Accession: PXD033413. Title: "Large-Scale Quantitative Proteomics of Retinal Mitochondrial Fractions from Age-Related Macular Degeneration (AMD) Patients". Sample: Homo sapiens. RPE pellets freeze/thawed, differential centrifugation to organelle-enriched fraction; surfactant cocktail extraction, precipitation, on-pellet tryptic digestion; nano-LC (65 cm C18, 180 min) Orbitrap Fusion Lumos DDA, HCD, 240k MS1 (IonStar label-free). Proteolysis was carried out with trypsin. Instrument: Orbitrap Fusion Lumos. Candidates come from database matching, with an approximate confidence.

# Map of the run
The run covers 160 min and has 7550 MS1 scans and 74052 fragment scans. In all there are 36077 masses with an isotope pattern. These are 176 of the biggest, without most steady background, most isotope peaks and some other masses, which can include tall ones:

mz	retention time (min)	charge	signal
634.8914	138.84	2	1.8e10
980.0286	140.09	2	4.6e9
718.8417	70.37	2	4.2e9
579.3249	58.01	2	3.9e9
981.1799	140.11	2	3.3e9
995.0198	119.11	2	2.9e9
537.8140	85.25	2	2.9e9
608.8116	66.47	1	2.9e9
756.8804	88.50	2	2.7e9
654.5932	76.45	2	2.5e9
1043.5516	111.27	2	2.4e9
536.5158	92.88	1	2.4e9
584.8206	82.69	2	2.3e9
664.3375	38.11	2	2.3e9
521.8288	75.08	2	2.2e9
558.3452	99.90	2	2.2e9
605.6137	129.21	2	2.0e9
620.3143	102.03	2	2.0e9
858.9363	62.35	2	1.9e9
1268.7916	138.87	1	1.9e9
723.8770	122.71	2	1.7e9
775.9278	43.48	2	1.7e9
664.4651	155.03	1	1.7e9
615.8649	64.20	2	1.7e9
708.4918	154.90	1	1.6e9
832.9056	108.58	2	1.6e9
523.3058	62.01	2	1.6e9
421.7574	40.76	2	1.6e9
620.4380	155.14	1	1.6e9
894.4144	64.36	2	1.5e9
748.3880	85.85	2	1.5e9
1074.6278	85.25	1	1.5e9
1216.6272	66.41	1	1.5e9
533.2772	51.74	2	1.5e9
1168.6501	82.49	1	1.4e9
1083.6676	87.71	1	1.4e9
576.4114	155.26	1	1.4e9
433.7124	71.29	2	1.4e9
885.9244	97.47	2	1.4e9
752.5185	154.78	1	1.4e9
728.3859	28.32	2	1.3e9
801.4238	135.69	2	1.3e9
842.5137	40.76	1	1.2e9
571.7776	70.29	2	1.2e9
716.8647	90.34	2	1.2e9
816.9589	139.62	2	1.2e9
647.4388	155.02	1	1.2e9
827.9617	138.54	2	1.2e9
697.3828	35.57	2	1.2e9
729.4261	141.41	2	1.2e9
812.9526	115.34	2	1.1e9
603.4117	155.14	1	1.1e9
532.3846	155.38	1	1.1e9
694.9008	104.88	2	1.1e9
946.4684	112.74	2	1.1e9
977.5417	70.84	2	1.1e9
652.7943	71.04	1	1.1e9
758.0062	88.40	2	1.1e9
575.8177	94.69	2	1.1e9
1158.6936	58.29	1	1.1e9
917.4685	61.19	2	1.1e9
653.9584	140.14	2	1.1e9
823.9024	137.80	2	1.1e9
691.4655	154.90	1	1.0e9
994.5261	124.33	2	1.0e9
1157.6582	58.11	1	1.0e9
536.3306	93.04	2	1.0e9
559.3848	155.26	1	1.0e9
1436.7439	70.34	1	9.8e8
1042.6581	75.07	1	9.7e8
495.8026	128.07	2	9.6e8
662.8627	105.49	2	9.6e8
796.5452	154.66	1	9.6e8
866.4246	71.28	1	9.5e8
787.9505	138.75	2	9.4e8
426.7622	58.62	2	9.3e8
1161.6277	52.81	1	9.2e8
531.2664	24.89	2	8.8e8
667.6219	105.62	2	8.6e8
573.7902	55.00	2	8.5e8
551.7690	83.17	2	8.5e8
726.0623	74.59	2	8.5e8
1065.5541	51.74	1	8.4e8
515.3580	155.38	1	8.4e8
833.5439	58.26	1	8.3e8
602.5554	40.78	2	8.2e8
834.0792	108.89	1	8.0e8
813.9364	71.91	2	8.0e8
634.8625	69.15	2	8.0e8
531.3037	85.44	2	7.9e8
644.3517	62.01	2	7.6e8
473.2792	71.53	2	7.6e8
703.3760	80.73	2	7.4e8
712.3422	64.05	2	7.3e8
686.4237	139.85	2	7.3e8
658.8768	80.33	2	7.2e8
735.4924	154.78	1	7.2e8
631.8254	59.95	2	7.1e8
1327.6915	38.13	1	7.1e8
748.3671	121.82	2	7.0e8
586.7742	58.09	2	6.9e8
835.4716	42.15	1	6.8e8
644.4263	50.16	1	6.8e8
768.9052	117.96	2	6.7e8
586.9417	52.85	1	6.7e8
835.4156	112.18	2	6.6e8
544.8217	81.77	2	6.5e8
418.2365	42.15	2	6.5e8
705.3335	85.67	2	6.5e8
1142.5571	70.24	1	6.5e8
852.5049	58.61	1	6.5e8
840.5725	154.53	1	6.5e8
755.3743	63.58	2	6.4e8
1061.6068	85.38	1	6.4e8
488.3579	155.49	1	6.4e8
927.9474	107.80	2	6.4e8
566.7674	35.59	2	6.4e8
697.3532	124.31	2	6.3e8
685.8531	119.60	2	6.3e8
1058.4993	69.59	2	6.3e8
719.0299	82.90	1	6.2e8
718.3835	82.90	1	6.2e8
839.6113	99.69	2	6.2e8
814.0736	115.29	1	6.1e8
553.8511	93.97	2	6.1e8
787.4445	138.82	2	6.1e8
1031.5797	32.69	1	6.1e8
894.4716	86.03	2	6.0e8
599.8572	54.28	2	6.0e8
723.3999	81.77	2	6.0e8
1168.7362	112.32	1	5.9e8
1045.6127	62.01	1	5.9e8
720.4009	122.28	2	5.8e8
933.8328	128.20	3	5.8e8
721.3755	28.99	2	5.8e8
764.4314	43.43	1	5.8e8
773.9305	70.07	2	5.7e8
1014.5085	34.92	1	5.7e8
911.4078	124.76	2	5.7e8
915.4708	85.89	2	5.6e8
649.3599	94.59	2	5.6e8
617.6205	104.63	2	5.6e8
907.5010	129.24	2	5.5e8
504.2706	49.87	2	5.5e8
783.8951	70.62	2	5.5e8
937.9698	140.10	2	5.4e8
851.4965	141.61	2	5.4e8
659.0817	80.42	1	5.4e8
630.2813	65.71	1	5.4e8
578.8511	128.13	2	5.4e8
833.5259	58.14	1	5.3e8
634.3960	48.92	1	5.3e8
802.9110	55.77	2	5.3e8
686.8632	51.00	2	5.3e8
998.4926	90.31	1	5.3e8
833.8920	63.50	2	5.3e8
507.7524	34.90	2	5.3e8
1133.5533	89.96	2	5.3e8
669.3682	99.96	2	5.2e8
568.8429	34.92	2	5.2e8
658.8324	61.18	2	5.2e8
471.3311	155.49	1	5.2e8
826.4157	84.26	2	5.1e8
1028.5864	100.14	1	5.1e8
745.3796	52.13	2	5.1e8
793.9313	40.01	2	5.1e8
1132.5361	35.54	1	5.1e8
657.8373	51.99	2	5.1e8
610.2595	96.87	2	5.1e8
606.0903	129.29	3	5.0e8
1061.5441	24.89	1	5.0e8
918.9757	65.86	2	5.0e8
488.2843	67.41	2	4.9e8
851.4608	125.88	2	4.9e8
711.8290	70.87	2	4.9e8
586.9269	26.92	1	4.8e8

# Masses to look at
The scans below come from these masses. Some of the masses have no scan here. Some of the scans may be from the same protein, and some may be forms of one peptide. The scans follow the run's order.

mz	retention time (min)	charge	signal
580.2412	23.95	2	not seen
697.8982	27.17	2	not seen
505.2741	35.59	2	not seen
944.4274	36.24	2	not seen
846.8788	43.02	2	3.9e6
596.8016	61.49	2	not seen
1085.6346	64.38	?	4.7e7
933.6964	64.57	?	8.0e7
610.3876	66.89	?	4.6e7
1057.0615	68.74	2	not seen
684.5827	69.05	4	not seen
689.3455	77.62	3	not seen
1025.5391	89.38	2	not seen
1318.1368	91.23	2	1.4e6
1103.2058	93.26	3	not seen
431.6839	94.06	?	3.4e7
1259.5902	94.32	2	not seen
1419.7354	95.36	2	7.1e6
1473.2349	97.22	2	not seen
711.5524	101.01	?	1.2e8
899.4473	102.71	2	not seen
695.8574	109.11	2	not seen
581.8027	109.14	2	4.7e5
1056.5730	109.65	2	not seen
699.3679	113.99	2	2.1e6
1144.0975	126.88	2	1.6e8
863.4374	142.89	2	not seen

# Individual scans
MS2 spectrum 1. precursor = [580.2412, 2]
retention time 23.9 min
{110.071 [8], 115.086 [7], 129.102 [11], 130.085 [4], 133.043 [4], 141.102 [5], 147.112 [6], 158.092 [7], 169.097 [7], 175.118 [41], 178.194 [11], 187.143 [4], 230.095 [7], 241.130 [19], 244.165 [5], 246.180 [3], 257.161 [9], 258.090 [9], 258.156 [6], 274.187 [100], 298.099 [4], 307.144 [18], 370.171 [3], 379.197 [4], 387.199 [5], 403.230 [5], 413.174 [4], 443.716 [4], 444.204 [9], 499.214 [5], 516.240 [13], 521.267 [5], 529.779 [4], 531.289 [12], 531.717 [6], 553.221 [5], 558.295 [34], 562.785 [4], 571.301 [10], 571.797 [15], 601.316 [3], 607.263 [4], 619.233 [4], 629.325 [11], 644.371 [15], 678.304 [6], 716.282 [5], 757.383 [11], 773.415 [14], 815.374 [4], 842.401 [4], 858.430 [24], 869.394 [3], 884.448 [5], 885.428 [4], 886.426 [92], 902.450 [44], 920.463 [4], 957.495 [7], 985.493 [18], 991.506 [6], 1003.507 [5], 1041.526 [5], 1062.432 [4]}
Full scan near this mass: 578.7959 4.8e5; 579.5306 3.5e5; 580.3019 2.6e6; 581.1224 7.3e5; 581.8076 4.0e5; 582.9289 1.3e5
Match: PC[Carbamidomethyl]SHAYHC[Carbamidomethyl]K
How sure: probable
Source protein: E3 ubiquitin-protein ligase RNF13 (RNF13, O43567)
Peak labels: 110.071 is imm. H, 129.102 is y1-H2O, 130.085 is y1-NH3, 133.043 is imm. C(cam), 147.112 is y1, 230.095 is a2, 258.090 is b2, 307.144 is y2, 444.204 is y3, 531.717 is y8++, 553.221 is b5, 607.263 is y4, 678.304 is y5, 716.282 is b6, 815.374 is y6, 1062.432 is y8

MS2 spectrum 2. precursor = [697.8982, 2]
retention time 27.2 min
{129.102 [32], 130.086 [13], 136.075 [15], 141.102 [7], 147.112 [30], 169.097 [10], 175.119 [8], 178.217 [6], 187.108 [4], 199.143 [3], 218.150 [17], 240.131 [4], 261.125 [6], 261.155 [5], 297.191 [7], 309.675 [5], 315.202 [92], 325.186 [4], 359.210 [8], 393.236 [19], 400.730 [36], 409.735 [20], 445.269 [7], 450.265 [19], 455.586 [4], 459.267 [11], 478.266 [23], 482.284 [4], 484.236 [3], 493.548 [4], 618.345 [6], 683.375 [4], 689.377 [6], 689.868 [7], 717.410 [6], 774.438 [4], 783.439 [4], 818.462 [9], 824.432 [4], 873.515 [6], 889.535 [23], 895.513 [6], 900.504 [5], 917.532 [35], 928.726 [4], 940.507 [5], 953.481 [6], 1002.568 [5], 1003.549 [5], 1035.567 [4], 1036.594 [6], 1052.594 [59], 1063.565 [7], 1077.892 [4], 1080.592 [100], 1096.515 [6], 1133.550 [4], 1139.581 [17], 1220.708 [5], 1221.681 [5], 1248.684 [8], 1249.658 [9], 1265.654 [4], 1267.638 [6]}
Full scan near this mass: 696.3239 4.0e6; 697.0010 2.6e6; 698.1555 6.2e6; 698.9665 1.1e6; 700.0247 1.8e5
Match: RVHPQVTVYPAK
How sure: secure
Source protein: HLA class II histocompatibility antigen, DR beta 3 chain (HLA-DRB3, P79483)
Peak labels: 129.102 is y1-H2O, 130.086 is y1-NH3, 136.075 is imm. Y, 141.102 is internal PA-CO, 147.112 is y1, 169.097 is internal PA, 218.150 is y2, 261.125 is internal YP, 297.191 is y3-H2O, 315.202 is y3, 325.186 is internal PQV, 359.210 is b6++, 393.236 is b3, 400.730 is b7-H2O++, 409.735 is b7++, 450.265 is b8-H2O++, 459.267 is b8++, 478.266 is y4, 618.345 is b5, 717.410 is b6, 818.462 is b7, 889.535 is a8, 900.504 is b8-NH3, 917.532 is b8, 1002.568 is y9, 1052.594 is a9, 1063.565 is b9-NH3, 1080.592 is b9, 1248.684 is b11

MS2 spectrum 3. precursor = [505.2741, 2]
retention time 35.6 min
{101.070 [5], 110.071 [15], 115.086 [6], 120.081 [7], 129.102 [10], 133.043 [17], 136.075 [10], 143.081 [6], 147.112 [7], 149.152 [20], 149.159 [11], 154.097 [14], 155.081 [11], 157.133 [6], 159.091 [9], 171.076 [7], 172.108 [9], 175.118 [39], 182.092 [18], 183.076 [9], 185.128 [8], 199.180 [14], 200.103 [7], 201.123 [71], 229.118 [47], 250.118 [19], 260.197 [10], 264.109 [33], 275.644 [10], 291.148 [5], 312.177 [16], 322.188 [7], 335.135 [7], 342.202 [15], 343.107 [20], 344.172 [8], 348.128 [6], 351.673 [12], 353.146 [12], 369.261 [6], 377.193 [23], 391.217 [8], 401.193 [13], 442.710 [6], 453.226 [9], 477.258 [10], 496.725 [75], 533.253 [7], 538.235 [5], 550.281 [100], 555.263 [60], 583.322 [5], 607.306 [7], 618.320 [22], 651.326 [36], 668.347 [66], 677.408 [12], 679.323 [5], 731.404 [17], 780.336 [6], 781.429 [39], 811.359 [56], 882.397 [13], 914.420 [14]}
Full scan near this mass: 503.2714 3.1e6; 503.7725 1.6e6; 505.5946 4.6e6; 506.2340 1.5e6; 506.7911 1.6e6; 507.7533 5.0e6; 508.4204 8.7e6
Match: VEILNEHR
How sure: favoured
Peak labels: 110.071 is imm. H, 175.118 is y1, 201.123 is a2, 229.118 is b2, 312.177 is y2, 342.202 is b3, 391.217 is y6++, 538.235 is y4-NH3, 555.263 is y4, 668.347 is y5, 781.429 is y6

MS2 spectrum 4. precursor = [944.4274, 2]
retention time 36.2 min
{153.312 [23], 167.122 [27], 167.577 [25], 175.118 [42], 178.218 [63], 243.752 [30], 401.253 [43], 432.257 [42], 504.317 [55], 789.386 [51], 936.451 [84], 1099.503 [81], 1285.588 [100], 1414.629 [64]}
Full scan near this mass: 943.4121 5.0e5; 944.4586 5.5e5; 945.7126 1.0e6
Match: ESEKEWYFGNADKER
How sure: secure
Source protein: DnaJ homolog subfamily C member 13 (DNAJC13, O75165)
Peak labels: 175.118 is y1, 432.257 is y3, 789.386 is y7, 936.451 is y8, 1099.503 is y9, 1285.588 is y10, 1414.629 is y11

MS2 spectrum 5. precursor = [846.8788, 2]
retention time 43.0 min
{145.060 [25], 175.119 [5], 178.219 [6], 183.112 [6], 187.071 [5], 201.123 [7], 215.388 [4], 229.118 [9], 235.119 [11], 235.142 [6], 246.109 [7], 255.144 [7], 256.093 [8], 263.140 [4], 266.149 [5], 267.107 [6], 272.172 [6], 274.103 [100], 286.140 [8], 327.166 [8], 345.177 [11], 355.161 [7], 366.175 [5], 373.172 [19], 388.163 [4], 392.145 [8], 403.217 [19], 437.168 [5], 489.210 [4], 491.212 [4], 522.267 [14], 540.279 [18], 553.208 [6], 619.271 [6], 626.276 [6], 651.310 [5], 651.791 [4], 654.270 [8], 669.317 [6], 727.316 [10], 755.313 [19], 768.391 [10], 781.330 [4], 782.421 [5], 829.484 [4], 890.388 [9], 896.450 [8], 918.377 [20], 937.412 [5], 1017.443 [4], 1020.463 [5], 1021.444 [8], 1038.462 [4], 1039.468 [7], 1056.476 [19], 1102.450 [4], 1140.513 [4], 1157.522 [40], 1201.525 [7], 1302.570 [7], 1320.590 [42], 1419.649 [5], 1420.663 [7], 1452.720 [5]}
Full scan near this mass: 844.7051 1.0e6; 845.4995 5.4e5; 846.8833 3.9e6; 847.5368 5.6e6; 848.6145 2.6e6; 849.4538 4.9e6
Match: SGEVYTC[Carbamidomethyl]QVEHPSVT
How sure: secure
Source protein: HLA class II histocompatibility antigen, DR beta 3 chain (HLA-DRB3, P79483) (or a close relative)
Peak labels: 145.060 is b2, 187.071 is internal GE, 201.123 is y2-H2O, 229.118 is internal EV, 235.119 is internal HP, 235.142 is internal VY-CO, 246.109 is a3, 256.093 is b3-H2O, 263.140 is internal VY, 267.107 is internal EH, 274.103 is b3, 286.140 is internal GEV, 345.177 is a4, 355.161 is b4-H2O, 366.175 is internal VEH, 373.172 is b4, 388.163 is internal C[Carbamidomethyl]QV, 403.217 is y4, 489.210 is internal TC[Carbamidomethyl]QV, 522.267 is y5-H2O, 540.279 is y5, 553.208 is internal YTC[Carbamidomethyl]Q, 619.271 is b6-H2O, 651.310 is y6-H2O, 651.791 is y11-H2O++, 669.317 is y6, 768.391 is y7, 896.450 is y8, 1038.462 is y9-H2O, 1039.468 is y9-NH3, 1056.476 is y9, 1140.513 is y10-NH3, 1157.522 is y10, 1302.570 is y11-H2O, 1320.590 is y11, 1419.649 is y12, 1420.663 is y12 iso1

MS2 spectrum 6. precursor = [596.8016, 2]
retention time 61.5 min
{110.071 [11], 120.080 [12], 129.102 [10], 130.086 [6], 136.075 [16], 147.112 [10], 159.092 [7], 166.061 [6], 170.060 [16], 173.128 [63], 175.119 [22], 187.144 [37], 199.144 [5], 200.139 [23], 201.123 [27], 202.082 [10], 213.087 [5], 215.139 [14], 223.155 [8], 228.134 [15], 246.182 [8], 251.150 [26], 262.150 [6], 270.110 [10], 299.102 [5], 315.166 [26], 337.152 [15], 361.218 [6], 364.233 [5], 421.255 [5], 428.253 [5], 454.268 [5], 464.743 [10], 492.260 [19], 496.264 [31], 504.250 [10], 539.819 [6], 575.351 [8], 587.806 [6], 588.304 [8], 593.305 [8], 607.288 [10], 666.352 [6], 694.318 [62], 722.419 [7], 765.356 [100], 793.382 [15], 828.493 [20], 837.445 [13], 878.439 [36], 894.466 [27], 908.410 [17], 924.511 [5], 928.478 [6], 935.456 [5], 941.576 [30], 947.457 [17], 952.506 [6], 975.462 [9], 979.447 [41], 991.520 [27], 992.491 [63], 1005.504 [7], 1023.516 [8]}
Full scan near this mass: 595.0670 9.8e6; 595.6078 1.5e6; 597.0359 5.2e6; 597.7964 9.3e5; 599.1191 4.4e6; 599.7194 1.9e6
Match: SLNLASDMVSR
How sure: secure
Source protein: Protein Aster-C (GRAMD1C, Q8IYS0)
Peak labels: 173.128 is a2, 175.119 is y1, 200.139 is internal LN-CO, 201.123 is b2, 228.134 is internal LN, 262.150 is y2, 315.166 is b3, 361.218 is y3, 428.253 is b4, 492.260 is y4, 607.288 is y5, 694.318 is y6, 765.356 is y7, 878.439 is y8, 975.462 is y9-NH3, 992.491 is y9

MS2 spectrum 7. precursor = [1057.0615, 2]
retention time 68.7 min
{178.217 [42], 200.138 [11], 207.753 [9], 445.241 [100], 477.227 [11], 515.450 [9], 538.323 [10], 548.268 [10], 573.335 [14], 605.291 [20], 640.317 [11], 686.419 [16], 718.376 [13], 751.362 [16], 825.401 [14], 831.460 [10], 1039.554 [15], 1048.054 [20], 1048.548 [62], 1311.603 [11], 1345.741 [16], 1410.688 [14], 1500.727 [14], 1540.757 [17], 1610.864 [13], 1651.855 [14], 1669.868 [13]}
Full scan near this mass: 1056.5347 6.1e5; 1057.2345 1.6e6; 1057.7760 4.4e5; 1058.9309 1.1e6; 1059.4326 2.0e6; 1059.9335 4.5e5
Match: QVQFHQGFGDLAVLKPSNK
How sure: probable
Source protein: Unconventional myosin-Ie (MYO1E, Q12965)
Peak labels: 200.138 is a2, 445.241 is y4, 573.335 is y5, 640.317 is b5, 686.419 is y6, 825.401 is b7, 1048.054 is precursor-H2O++, 1048.548 is precursor-NH3++, 1311.603 is b12-NH3, 1345.741 is y13, 1410.688 is b13-NH3, 1610.864 is y15, 1651.855 is b15-NH3

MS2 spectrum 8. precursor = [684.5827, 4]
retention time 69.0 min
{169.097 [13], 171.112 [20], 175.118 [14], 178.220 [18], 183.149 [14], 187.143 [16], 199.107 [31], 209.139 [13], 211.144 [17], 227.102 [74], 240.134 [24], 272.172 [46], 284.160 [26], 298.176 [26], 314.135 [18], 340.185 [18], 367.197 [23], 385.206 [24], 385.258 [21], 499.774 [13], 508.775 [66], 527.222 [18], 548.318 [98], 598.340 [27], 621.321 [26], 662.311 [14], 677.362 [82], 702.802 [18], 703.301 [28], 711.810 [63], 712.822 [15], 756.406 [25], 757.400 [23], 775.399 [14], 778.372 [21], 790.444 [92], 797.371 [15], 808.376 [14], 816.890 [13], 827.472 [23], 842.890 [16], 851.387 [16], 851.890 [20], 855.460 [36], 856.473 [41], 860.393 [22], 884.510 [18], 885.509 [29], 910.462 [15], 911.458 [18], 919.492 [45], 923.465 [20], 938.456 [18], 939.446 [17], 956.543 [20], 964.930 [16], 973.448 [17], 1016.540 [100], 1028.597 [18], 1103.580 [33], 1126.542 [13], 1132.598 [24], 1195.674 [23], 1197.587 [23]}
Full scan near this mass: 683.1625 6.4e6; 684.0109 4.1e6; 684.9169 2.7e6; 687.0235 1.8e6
Match: QSHSSPEGKEEPEPLSPELEYIPR
How sure: probable
Source protein: Probable thioesterase PNKD (PNKD, Q8N490)
Peak labels: 175.118 is y1, 183.149 is internal PL-CO, 199.107 is internal PE-CO, 211.144 is internal PL, 227.102 is internal PE, 272.172 is y2, 298.176 is internal PLS, 314.135 is internal SPE, 340.185 is internal EPL, 385.258 is y3, 499.774 is y8-H2O++, 508.775 is y8++, 527.222 is b5, 548.318 is y4, 621.321 is internal PEPLSP, 677.362 is y5, 702.802 is b13-H2O++, 703.301 is b13-NH3++, 711.810 is b13++, 790.444 is y6, 808.376 is b15-NH3++, 816.890 is b15++, 851.387 is b16-H2O++, 851.890 is b16-NH3++, 860.393 is b16++, 919.492 is y7, 964.930 is b18-NH3++, 973.448 is b18++, 1016.540 is y8, 1103.580 is y9

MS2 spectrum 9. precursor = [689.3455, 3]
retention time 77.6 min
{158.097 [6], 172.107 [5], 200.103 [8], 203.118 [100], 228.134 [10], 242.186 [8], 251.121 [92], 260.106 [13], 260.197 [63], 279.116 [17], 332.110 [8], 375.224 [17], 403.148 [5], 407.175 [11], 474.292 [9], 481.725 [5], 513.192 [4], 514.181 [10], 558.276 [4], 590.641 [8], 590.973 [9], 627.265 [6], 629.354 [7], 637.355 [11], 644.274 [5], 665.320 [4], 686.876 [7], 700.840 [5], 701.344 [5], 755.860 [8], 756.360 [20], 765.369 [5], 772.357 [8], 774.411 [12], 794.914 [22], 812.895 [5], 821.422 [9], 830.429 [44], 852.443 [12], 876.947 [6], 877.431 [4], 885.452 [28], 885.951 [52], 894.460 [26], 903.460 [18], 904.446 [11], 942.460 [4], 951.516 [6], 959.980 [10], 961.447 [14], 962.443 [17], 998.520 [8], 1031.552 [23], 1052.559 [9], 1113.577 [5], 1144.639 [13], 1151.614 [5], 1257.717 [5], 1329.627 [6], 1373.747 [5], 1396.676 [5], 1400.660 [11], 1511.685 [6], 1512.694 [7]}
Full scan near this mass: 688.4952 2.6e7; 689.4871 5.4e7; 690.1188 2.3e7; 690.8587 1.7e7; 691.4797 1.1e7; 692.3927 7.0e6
Match: FMQASEDLLKEHYVDLK
How sure: secure
Source protein: Isoform 3 of Nucleoside diphosphate kinase B (NME2, P22392-2) (or a close relative)
Peak labels: 172.107 is internal QA-CO, 200.103 is internal QA, 242.186 is y2-H2O, 251.121 is a2, 260.106 is internal MQ, 260.197 is y2, 279.116 is b2, 332.110 is internal SED, 375.224 is y3, 403.148 is internal ASED, 407.175 is b3, 474.292 is y4, 637.355 is y5, 686.876 is y11++, 774.411 is y6, 794.914 is y13++, 821.422 is y14-H2O++, 830.429 is y14++, 885.452 is y7-H2O, 885.951 is y15-NH3++, 894.460 is y15++, 903.460 is y7, 959.980 is y16++, 1031.552 is y8, 1144.639 is y9, 1257.717 is y10

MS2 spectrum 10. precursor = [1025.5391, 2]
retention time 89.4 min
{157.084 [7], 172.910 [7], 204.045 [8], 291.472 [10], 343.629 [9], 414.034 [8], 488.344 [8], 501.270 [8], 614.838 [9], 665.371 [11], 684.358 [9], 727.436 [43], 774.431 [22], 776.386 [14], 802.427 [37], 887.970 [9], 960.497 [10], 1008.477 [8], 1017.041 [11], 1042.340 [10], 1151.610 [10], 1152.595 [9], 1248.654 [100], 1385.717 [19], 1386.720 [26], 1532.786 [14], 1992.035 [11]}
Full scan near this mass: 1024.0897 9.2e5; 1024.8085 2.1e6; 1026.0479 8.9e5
Match: FKELFHPYAESLVSGIGR
How sure: probable
Source protein: Apolipoprotein A-V (APOA5, Q6Q788)
Peak labels: 501.270 is b4-NH3, 665.371 is b5, 684.358 is y13-H2O++, 774.431 is a6, 802.427 is b6, 887.970 is y16++, 1017.041 is precursor-NH3++, 1151.610 is y11, 1248.654 is y12, 1385.717 is y13, 1386.720 is y13 iso1, 1532.786 is y14

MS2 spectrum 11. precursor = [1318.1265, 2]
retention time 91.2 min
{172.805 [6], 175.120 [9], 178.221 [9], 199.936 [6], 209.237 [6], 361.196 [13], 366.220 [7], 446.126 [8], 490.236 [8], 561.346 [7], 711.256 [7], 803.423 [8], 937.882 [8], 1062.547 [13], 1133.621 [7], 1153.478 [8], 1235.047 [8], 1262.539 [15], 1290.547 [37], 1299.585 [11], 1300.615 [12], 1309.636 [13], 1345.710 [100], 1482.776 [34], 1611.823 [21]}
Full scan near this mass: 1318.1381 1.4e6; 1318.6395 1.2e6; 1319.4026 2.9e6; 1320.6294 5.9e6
Compared with scan 5, this peptide measures about 942.50 Da heavier. Shifted by that mass: that scan's y4 to 1345.710 (y12 here), y5 to 1482.776 (y13 here), y6 to 1611.823 (y14 here).
Match: SGEVYTC[Carbamidomethyl]QVEHPSVTSALTVEWR
How sure: probable
Source protein: HLA class II histocompatibility antigen, DR beta 3 chain (HLA-DRB3, P79483)
Peak labels: 175.120 is y1, 361.196 is y2, 490.236 is y3, 1062.547 is y9, 1153.478 is b10, 1262.539 is a11, 1290.547 is b11, 1309.636 is precursor-NH3++, 1345.710 is y12, 1482.776 is y13, 1611.823 is y14

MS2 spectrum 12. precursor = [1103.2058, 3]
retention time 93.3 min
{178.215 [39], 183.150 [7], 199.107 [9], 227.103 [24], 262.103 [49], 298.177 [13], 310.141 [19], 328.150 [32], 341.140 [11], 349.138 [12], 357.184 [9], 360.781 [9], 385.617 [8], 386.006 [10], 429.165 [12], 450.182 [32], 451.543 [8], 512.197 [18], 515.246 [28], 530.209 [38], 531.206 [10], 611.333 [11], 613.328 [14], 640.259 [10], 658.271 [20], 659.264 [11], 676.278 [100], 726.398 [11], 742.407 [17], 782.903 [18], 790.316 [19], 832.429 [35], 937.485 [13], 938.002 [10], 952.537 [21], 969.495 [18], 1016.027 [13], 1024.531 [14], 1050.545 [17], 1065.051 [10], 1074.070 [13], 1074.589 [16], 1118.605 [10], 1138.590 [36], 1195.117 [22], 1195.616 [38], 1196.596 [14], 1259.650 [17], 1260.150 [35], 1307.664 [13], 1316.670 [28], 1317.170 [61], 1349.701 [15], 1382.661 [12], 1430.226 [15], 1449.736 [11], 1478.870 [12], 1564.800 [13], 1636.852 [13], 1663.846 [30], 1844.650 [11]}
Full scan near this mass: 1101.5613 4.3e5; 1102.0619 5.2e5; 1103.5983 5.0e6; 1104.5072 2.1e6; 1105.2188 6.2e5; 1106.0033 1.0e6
Match: KSPSDVKPLPSPDTDVPLSSVEIENPETSDQ
How sure: secure
Source protein: Glycophorin-A (GYPA, P02724)
Peak labels: 199.107 is b2-NH3, 227.103 is internal PE, 262.103 is y2, 298.177 is internal LPS, 310.141 is internal PET-H2O, 328.150 is internal PET, 349.138 is y3, 450.182 is y4, 515.246 is b5, 530.209 is internal PETSD, 658.271 is y6-H2O, 659.264 is y6-NH3, 676.278 is y6, 742.407 is b7, 782.903 is b15++, 790.316 is y7, 832.429 is b16++, 937.485 is b18++, 952.537 is b9, 1016.027 is b20-NH3++, 1024.531 is b20++, 1065.051 is b21-H2O++, 1074.070 is b21++, 1118.605 is b11-H2O, 1138.590 is b22++, 1195.117 is b23++, 1195.616 is b23++ iso1, 1259.650 is b24++, 1260.150 is b24++ iso1, 1307.664 is b25-H2O++, 1316.670 is b25++, 1317.170 is b25++ iso1, 1449.736 is b14, 1564.800 is b15, 1663.846 is b16

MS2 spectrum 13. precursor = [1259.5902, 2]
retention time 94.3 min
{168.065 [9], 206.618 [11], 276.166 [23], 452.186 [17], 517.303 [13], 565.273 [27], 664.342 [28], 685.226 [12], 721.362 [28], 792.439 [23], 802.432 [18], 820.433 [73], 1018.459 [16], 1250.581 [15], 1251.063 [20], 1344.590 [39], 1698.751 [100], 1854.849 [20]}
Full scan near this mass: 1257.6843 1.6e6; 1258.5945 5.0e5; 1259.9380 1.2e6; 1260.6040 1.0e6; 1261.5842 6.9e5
Match: EGAHGLVGVPWAPGGDLEGC[Carbamidomethyl]APDTR
How sure: probable
Source protein: E3 ubiquitin-protein ligase RNF149 (RNF149, Q8NC42)
Peak labels: 276.166 is y2, 452.186 is b5, 565.273 is b6, 664.342 is b7, 721.362 is b8, 792.439 is a9, 802.432 is b9-H2O, 820.433 is b9, 1018.459 is y9, 1250.581 is precursor-H2O++, 1251.063 is precursor-NH3++, 1344.590 is y13, 1698.751 is y16, 1854.849 is y18

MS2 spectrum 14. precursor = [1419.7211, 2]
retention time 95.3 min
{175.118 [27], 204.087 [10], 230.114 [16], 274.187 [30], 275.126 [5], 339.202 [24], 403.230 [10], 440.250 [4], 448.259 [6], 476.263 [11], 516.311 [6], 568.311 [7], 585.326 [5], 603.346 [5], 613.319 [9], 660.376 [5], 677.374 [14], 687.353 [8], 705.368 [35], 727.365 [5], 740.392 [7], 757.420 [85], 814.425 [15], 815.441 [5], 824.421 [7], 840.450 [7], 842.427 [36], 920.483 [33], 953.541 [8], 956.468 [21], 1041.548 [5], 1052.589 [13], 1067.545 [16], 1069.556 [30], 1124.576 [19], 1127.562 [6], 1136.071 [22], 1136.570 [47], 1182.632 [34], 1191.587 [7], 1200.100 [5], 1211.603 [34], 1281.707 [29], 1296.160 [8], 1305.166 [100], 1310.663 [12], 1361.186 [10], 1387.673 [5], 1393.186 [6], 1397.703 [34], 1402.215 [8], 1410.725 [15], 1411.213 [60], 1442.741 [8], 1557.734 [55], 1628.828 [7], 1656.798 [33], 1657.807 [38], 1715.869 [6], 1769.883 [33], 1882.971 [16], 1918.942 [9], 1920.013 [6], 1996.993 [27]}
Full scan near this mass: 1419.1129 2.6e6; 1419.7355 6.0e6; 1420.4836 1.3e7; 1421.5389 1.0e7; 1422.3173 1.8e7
Match: TQPLQHHNLLVC[Carbamidomethyl]SVSGFYPGSIEVR
How sure: secure
Source protein: HLA class II histocompatibility antigen, DR beta 3 chain (HLA-DRB3, P79483) (or a close relative)
Peak labels: 175.118 is y1, 230.114 is b2, 274.187 is y2, 275.126 is internal HH, 339.202 is internal QPL, 403.230 is y3, 440.250 is b4, 476.263 is internal PLQH, 516.311 is y4, 568.311 is b5, 603.346 is y5, 613.319 is internal PLQHH, 677.374 is a6, 687.353 is b6-H2O, 705.368 is b6, 727.365 is internal PLQHHN, 740.392 is y7-NH3, 757.420 is y7, 814.425 is b14++, 824.421 is b7-H2O, 842.427 is b7, 920.483 is y8, 956.468 is b8, 1067.545 is y9, 1069.556 is b9, 1124.576 is y10, 1127.562 is y20-NH3++, 1136.071 is y20++, 1136.570 is y20++ iso1, 1182.632 is b10, 1191.587 is y21-NH3++, 1200.100 is y21++, 1211.603 is y11, 1281.707 is b11, 1296.160 is y23-H2O++, 1305.166 is y23++, 1310.663 is y12, 1397.703 is y13, 1410.725 is precursor-H2O++, 1411.213 is precursor-NH3++, 1557.734 is y14, 1656.798 is y15, 1657.807 is y15 iso1, 1769.883 is y16, 1882.971 is y17, 1918.942 is b17

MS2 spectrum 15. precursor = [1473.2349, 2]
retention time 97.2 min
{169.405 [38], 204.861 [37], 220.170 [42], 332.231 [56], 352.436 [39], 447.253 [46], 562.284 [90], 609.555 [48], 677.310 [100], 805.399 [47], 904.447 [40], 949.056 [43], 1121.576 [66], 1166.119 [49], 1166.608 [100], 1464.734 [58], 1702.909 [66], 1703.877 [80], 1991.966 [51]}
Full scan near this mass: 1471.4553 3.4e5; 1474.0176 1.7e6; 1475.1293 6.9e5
Match: VEEQEPELTSTPNFVVEVIKN[Deamidated]DDGKK
How sure: probable
Source protein: Complement component 1 Q subcomponent-binding protein, mitochondrial (C1QBP, Q07021)
Peak labels: 332.231 is y3, 447.253 is y4, 562.284 is y5, 677.310 is y6, 805.399 is y7, 1166.119 is y21++, 1464.734 is precursor-NH3++, 1702.909 is y15

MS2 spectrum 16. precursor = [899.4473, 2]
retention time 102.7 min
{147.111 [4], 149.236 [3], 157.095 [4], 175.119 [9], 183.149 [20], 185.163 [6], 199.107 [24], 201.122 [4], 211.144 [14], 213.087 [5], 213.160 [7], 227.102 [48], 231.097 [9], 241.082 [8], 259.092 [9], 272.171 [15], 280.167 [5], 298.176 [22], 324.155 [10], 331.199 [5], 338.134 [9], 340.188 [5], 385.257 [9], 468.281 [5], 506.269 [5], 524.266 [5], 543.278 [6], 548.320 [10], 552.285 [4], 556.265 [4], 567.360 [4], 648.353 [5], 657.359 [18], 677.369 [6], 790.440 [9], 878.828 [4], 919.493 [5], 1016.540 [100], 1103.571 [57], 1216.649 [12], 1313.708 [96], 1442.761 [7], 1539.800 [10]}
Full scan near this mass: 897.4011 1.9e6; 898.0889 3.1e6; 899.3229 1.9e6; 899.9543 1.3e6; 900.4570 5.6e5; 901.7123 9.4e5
Relative to scan 8, the neutral mass is about 937.42 Da lighter. The peaks in common include that scan's y2, y3, y4, y5, y6, y7, y8 and y9.
Match: EEPEPLSPELEYIPR
How sure: secure
Source protein: Probable thioesterase PNKD (PNKD, Q8N490)
Peak labels: 175.119 is y1, 183.149 is internal PL-CO, 199.107 is internal EP-CO, 201.122 is internal LS, 211.144 is internal PL, 227.102 is internal EP, 231.097 is a2, 241.082 is b2-H2O, 259.092 is b2, 272.171 is y2, 280.167 is internal PLS-H2O, 298.176 is internal PLS, 324.155 is internal PEP, 338.134 is b3-H2O, 340.188 is internal EPL, 385.257 is y3, 543.278 is y9-H2O++, 548.320 is y4, 552.285 is y9++, 648.353 is y11-H2O++, 657.359 is y11++, 677.369 is y5, 790.440 is y6, 919.493 is y7, 1016.540 is y8, 1103.571 is y9, 1216.649 is y10, 1313.708 is y11, 1442.761 is y12, 1539.800 is y13

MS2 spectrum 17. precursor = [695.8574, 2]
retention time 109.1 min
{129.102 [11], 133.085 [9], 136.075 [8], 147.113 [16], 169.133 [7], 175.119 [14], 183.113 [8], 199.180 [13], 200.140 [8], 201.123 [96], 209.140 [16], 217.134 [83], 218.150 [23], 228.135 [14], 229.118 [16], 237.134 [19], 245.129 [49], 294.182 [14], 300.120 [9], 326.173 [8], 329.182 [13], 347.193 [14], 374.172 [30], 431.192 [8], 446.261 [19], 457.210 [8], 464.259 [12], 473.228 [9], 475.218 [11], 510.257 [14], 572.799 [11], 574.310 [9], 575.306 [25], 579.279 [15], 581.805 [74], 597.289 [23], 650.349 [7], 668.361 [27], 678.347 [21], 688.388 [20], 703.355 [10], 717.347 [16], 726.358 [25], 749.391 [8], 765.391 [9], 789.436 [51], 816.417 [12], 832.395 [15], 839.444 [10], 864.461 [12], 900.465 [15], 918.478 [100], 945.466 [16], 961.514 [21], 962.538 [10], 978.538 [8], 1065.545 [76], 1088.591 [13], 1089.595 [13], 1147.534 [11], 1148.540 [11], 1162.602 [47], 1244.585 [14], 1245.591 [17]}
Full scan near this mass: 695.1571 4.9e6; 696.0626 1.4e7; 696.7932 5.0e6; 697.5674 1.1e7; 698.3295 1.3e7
Match: DLPFETLEVEAK
How sure: secure
Source protein: Large ribosomal subunit protein mL39 (MRPL39, Q9NYK5)
Peak labels: 129.102 is y1-H2O, 147.113 is y1, 200.140 is y2-H2O, 201.123 is a2, 217.134 is internal PF-CO, 218.150 is y2, 229.118 is b2, 245.129 is internal PF, 326.173 is b3, 329.182 is y3-H2O, 347.193 is y3, 374.172 is internal PFE, 446.261 is y4, 473.228 is internal ETLE, 475.218 is internal PFET, 572.799 is y10-H2O++, 575.306 is y5, 581.805 is y10++, 688.388 is y6, 717.347 is internal PFETLE, 789.436 is y7, 816.417 is b7, 900.465 is y8-H2O, 918.478 is y8, 945.466 is b8, 1065.545 is y9, 1162.602 is y10
Probable second peptide in the scan: HVINFDLPSDIEEYVHR, charge 3, m/z 695.01; its peaks: 175.119 is y1, 237.134 is b2, 464.259 is b4, 574.310 is y4, 703.355 is y5, 726.358 is b6, 832.395 is y6, 839.444 is b7, 1147.534 is y9, 1244.585 is y10

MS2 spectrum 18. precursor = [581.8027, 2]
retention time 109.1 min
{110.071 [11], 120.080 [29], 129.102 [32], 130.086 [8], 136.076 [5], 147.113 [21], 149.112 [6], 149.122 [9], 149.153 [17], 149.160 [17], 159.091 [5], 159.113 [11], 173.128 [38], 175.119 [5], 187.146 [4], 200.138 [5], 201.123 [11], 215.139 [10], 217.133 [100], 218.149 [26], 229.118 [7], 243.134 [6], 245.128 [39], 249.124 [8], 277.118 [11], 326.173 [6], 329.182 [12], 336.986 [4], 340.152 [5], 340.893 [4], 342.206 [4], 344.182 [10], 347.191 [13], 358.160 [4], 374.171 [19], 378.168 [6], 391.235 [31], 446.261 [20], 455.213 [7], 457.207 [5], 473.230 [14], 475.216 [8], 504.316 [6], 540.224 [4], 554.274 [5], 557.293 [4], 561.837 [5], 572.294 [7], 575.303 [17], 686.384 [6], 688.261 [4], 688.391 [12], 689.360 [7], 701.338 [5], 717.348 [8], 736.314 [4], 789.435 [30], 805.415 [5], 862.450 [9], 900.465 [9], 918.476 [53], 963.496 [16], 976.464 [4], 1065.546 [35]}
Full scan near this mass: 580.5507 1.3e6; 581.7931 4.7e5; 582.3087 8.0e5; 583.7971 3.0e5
Compared with scan 17, the neutral mass is about 228.11 Da lighter. Recurring here: that scan's y2, y3, y4, y5, y6, y7, y8 and y9. Moved by the same mass: scan 17's b8 to 717.348 (b6 here).
Match: PFETLEVEAK
How sure: secure
Source protein: Large ribosomal subunit protein mL39 (MRPL39, Q9NYK5)
Peak labels: 120.080 is imm. F, 129.102 is y1-H2O, 130.086 is y1-NH3, 147.113 is y1, 200.138 is y2-H2O, 201.123 is y2-NH3, 215.139 is internal TL, 217.133 is a2, 218.149 is y2, 229.118 is internal EV, 243.134 is internal LE, 245.128 is b2, 249.124 is internal FE-CO, 277.118 is internal FE, 326.173 is internal ETL-H2O, 329.182 is y3-H2O, 340.152 is internal EVE-H2O, 344.182 is internal ETL, 347.191 is y3, 358.160 is internal EVE, 374.171 is b3, 378.168 is internal FET, 446.261 is y4, 457.207 is b4-H2O, 475.216 is b4, 557.293 is y5-H2O, 575.303 is y5, 688.391 is y6, 717.348 is b6, 789.435 is y7, 900.465 is y8-H2O, 918.476 is y8, 1065.546 is y9

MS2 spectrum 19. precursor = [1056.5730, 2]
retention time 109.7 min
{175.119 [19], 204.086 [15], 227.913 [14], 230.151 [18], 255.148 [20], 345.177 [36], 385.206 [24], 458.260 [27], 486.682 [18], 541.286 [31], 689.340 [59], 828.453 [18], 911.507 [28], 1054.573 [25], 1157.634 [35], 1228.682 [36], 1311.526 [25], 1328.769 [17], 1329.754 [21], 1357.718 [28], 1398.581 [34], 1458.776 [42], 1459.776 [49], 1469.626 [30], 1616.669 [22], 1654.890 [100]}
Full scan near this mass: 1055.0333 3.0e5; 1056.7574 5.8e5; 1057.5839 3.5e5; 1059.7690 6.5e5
Match: TKDLPVTEAVFSALVTGHAR
How sure: secure
Source protein: Leucine-rich PPR motif-containing protein, mitochondrial (LRPPRC, P42704)
Peak labels: 175.119 is y1, 230.151 is b2, 345.177 is b3, 458.260 is b4, 541.286 is y5, 828.453 is b16-NH3++, 911.507 is y9, 1054.573 is b10, 1157.634 is y11, 1228.682 is y12, 1357.718 is y13, 1458.776 is y14, 1459.776 is y14 iso1, 1654.890 is y16

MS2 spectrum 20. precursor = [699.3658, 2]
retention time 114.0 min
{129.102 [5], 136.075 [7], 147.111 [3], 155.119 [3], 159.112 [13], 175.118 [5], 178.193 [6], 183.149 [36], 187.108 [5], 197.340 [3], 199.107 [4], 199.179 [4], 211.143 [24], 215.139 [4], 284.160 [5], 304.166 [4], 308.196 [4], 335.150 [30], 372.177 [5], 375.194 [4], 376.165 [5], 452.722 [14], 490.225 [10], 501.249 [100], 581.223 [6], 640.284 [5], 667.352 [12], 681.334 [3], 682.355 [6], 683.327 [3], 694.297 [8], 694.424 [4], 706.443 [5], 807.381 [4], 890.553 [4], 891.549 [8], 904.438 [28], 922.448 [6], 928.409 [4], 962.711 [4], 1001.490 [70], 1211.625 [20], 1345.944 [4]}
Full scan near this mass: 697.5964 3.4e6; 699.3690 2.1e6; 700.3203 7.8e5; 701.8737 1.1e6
Match: SVPLPPLIMN[Deamidated]C[Carbamidomethyl]R
How sure: secure
Source protein: Microfibrillar-associated protein 3-like (MFAP3L, O75121)
Peak labels: 159.112 is a2, 175.118 is y1, 183.149 is internal PL-CO, 187.108 is b2, 211.143 is internal PL, 284.160 is b3, 308.196 is internal PLP, 335.150 is y2, 452.722 is y7++, 501.249 is y8++, 667.352 is internal PPLIMN[Deamidated], 694.297 is y5, 807.381 is y6, 904.438 is y7, 1001.490 is y8, 1211.625 is y10

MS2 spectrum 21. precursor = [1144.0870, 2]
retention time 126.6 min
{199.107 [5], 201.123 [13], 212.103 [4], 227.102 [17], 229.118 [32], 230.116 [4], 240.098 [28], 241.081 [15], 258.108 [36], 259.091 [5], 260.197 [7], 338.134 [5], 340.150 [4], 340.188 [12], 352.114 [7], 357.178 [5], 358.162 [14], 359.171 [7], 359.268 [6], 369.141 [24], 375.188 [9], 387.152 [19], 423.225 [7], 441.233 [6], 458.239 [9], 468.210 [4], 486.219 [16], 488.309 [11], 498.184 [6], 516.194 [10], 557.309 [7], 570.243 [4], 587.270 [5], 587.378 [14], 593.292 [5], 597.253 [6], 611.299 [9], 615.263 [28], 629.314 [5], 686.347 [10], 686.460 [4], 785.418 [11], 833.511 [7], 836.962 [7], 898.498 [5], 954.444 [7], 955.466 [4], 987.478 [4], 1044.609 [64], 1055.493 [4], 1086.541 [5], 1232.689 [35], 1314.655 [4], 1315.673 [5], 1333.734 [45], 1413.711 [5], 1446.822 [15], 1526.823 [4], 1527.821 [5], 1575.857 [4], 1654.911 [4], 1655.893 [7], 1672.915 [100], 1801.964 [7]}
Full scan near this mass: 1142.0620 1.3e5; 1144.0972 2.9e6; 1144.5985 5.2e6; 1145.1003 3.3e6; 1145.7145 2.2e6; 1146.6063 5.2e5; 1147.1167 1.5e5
Match: VEEQEPELTSTPNFVVEVIK
How sure: secure
Source protein: Complement component 1 Q subcomponent-binding protein, mitochondrial (C1QBP, Q07021)
Peak labels: 199.107 is internal TP, 201.123 is a2, 212.103 is internal PN, 227.102 is internal EP, 229.118 is b2, 230.116 is internal EQ-CO, 240.098 is internal EQ-H2O, 241.081 is internal EE-H2O, 258.108 is internal EQ, 259.091 is internal EE, 260.197 is y2, 340.150 is b3-H2O, 340.188 is internal PEL, 358.162 is b3, 359.171 is internal PNF, 359.268 is y3, 369.141 is internal EEQ-H2O, 387.152 is internal EEQ, 441.233 is internal PELT, 458.239 is internal PNFV, 468.210 is b4-H2O, 486.219 is b4, 488.309 is y4, 516.194 is internal EEQE, 557.309 is internal PNFVV, 587.270 is a5, 587.378 is y5, 597.253 is b5-H2O, 615.263 is b5, 629.314 is internal PELTST, 686.347 is internal PNFVVE, 833.511 is y7, 836.962 is y15++, 954.444 is b8, 1044.609 is y9, 1055.493 is b9, 1232.689 is y11, 1333.734 is y12, 1446.822 is y13, 1575.857 is y14, 1654.911 is y15-H2O, 1655.893 is y15-NH3, 1672.915 is y15, 1801.964 is y16

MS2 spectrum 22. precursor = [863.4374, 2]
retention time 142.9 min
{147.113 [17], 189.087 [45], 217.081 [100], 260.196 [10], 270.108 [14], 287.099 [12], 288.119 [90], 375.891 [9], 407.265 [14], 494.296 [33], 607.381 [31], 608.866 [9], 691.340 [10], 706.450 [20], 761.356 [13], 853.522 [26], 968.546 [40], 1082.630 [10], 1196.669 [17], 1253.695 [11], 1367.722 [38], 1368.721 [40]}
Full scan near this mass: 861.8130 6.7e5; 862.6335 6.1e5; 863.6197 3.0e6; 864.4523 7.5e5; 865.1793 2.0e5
Match: SEAANGN[Deamidated]LDFVLSFLK
How sure: uncertain
Lower-ranked matches: SEAAN[Deamidated]GNLDFVLSFLK, uncertain
The peaks do not settle the modification site.
Source protein: Leucine-rich PPR motif-containing protein, mitochondrial (LRPPRC, P42704)
Peak labels, taking the likeliest candidate: 147.113 is y1, 189.087 is a2, 217.081 is b2, 260.196 is y2, 270.108 is b3-H2O, 287.099 is internal NGN[Deamidated], 288.119 is b3, 407.265 is y3, 494.296 is y4, 607.381 is y5, 706.450 is y6, 853.522 is y7, 968.546 is y8, 1196.669 is y10, 1253.695 is y11, 1367.722 is y12, 1368.721 is y12 iso1

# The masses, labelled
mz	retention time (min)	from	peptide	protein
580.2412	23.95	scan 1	PC[Carbamidomethyl]SHAYHC[Carbamidomethyl]K	RNF13
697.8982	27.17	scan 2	RVHPQVTVYPAK	HLA-DRB3
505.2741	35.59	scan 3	VEILNEHR (uncertain)	-
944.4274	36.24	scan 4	ESEKEWYFGNADKER	DNAJC13
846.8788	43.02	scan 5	SGEVYTC[Carbamidomethyl]QVEHPSVT	HLA-DRB3 (or a close relative)
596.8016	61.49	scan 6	SLNLASDMVSR	GRAMD1C
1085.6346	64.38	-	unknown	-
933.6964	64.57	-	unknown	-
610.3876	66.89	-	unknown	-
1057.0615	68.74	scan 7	QVQFHQGFGDLAVLKPSNK	MYO1E
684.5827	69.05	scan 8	QSHSSPEGKEEPEPLSPELEYIPR	PNKD
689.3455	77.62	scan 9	FMQASEDLLKEHYVDLK	NME2 (or a close relative)
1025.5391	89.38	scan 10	FKELFHPYAESLVSGIGR	APOA5
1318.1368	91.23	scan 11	SGEVYTC[Carbamidomethyl]QVEHPSVTSALTVEWR	HLA-DRB3
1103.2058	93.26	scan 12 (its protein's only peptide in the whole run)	KSPSDVKPLPSPDTDVPLSSVEIENPETSDQ	GYPA (rests on one peptide)
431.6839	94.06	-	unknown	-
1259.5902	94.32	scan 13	EGAHGLVGVPWAPGGDLEGC[Carbamidomethyl]APDTR	RNF149
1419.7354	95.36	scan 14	TQPLQHHNLLVC[Carbamidomethyl]SVSGFYPGSIEVR	HLA-DRB3 (or a close relative)
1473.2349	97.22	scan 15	VEEQEPELTSTPNFVVEVIKN[Deamidated]DDGKK	C1QBP
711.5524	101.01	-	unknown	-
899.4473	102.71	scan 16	EEPEPLSPELEYIPR	PNKD
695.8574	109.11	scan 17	DLPFETLEVEAK	MRPL39
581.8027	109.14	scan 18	PFETLEVEAK	MRPL39
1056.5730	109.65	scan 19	TKDLPVTEAVFSALVTGHAR	LRPPRC
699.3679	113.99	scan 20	SVPLPPLIMN[Deamidated]C[Carbamidomethyl]R	MFAP3L
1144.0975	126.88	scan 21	VEEQEPELTSTPNFVVEVIK	C1QBP
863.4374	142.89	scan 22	SEAANGN[Deamidated]LDFVLSFLK (site uncertain)	LRPPRC

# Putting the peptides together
- Scans 2, 5, 11 and 14: 4 peptides of HLA class II histocompatibility antigen, DR beta 3 chain (HLA-DRB3, P79483). These scans cover residues 123-159 and 196-218 of its 266 residues. 2 of the peptides could also come from a close relative.
- Scans 8 and 16: 2 peptides of Probable thioesterase PNKD (PNKD, Q8N490). These scans cover residues 42-65 of its 385 residues.
- Scans 15 and 21: 2 peptides of Complement component 1 Q subcomponent-binding protein, mitochondrial (C1QBP, Q07021). These scans cover residues 155-180 of its 282 residues.
- Scans 17 and 18: 2 peptides of Large ribosomal subunit protein mL39 (MRPL39, Q9NYK5). These scans cover residues 213-224 of its 338 residues.
- Scans 19 and 22: 2 peptides of Leucine-rich PPR motif-containing protein, mitochondrial (LRPPRC, P42704). These scans cover residues 225-244 and 514-529 of its 1394 residues.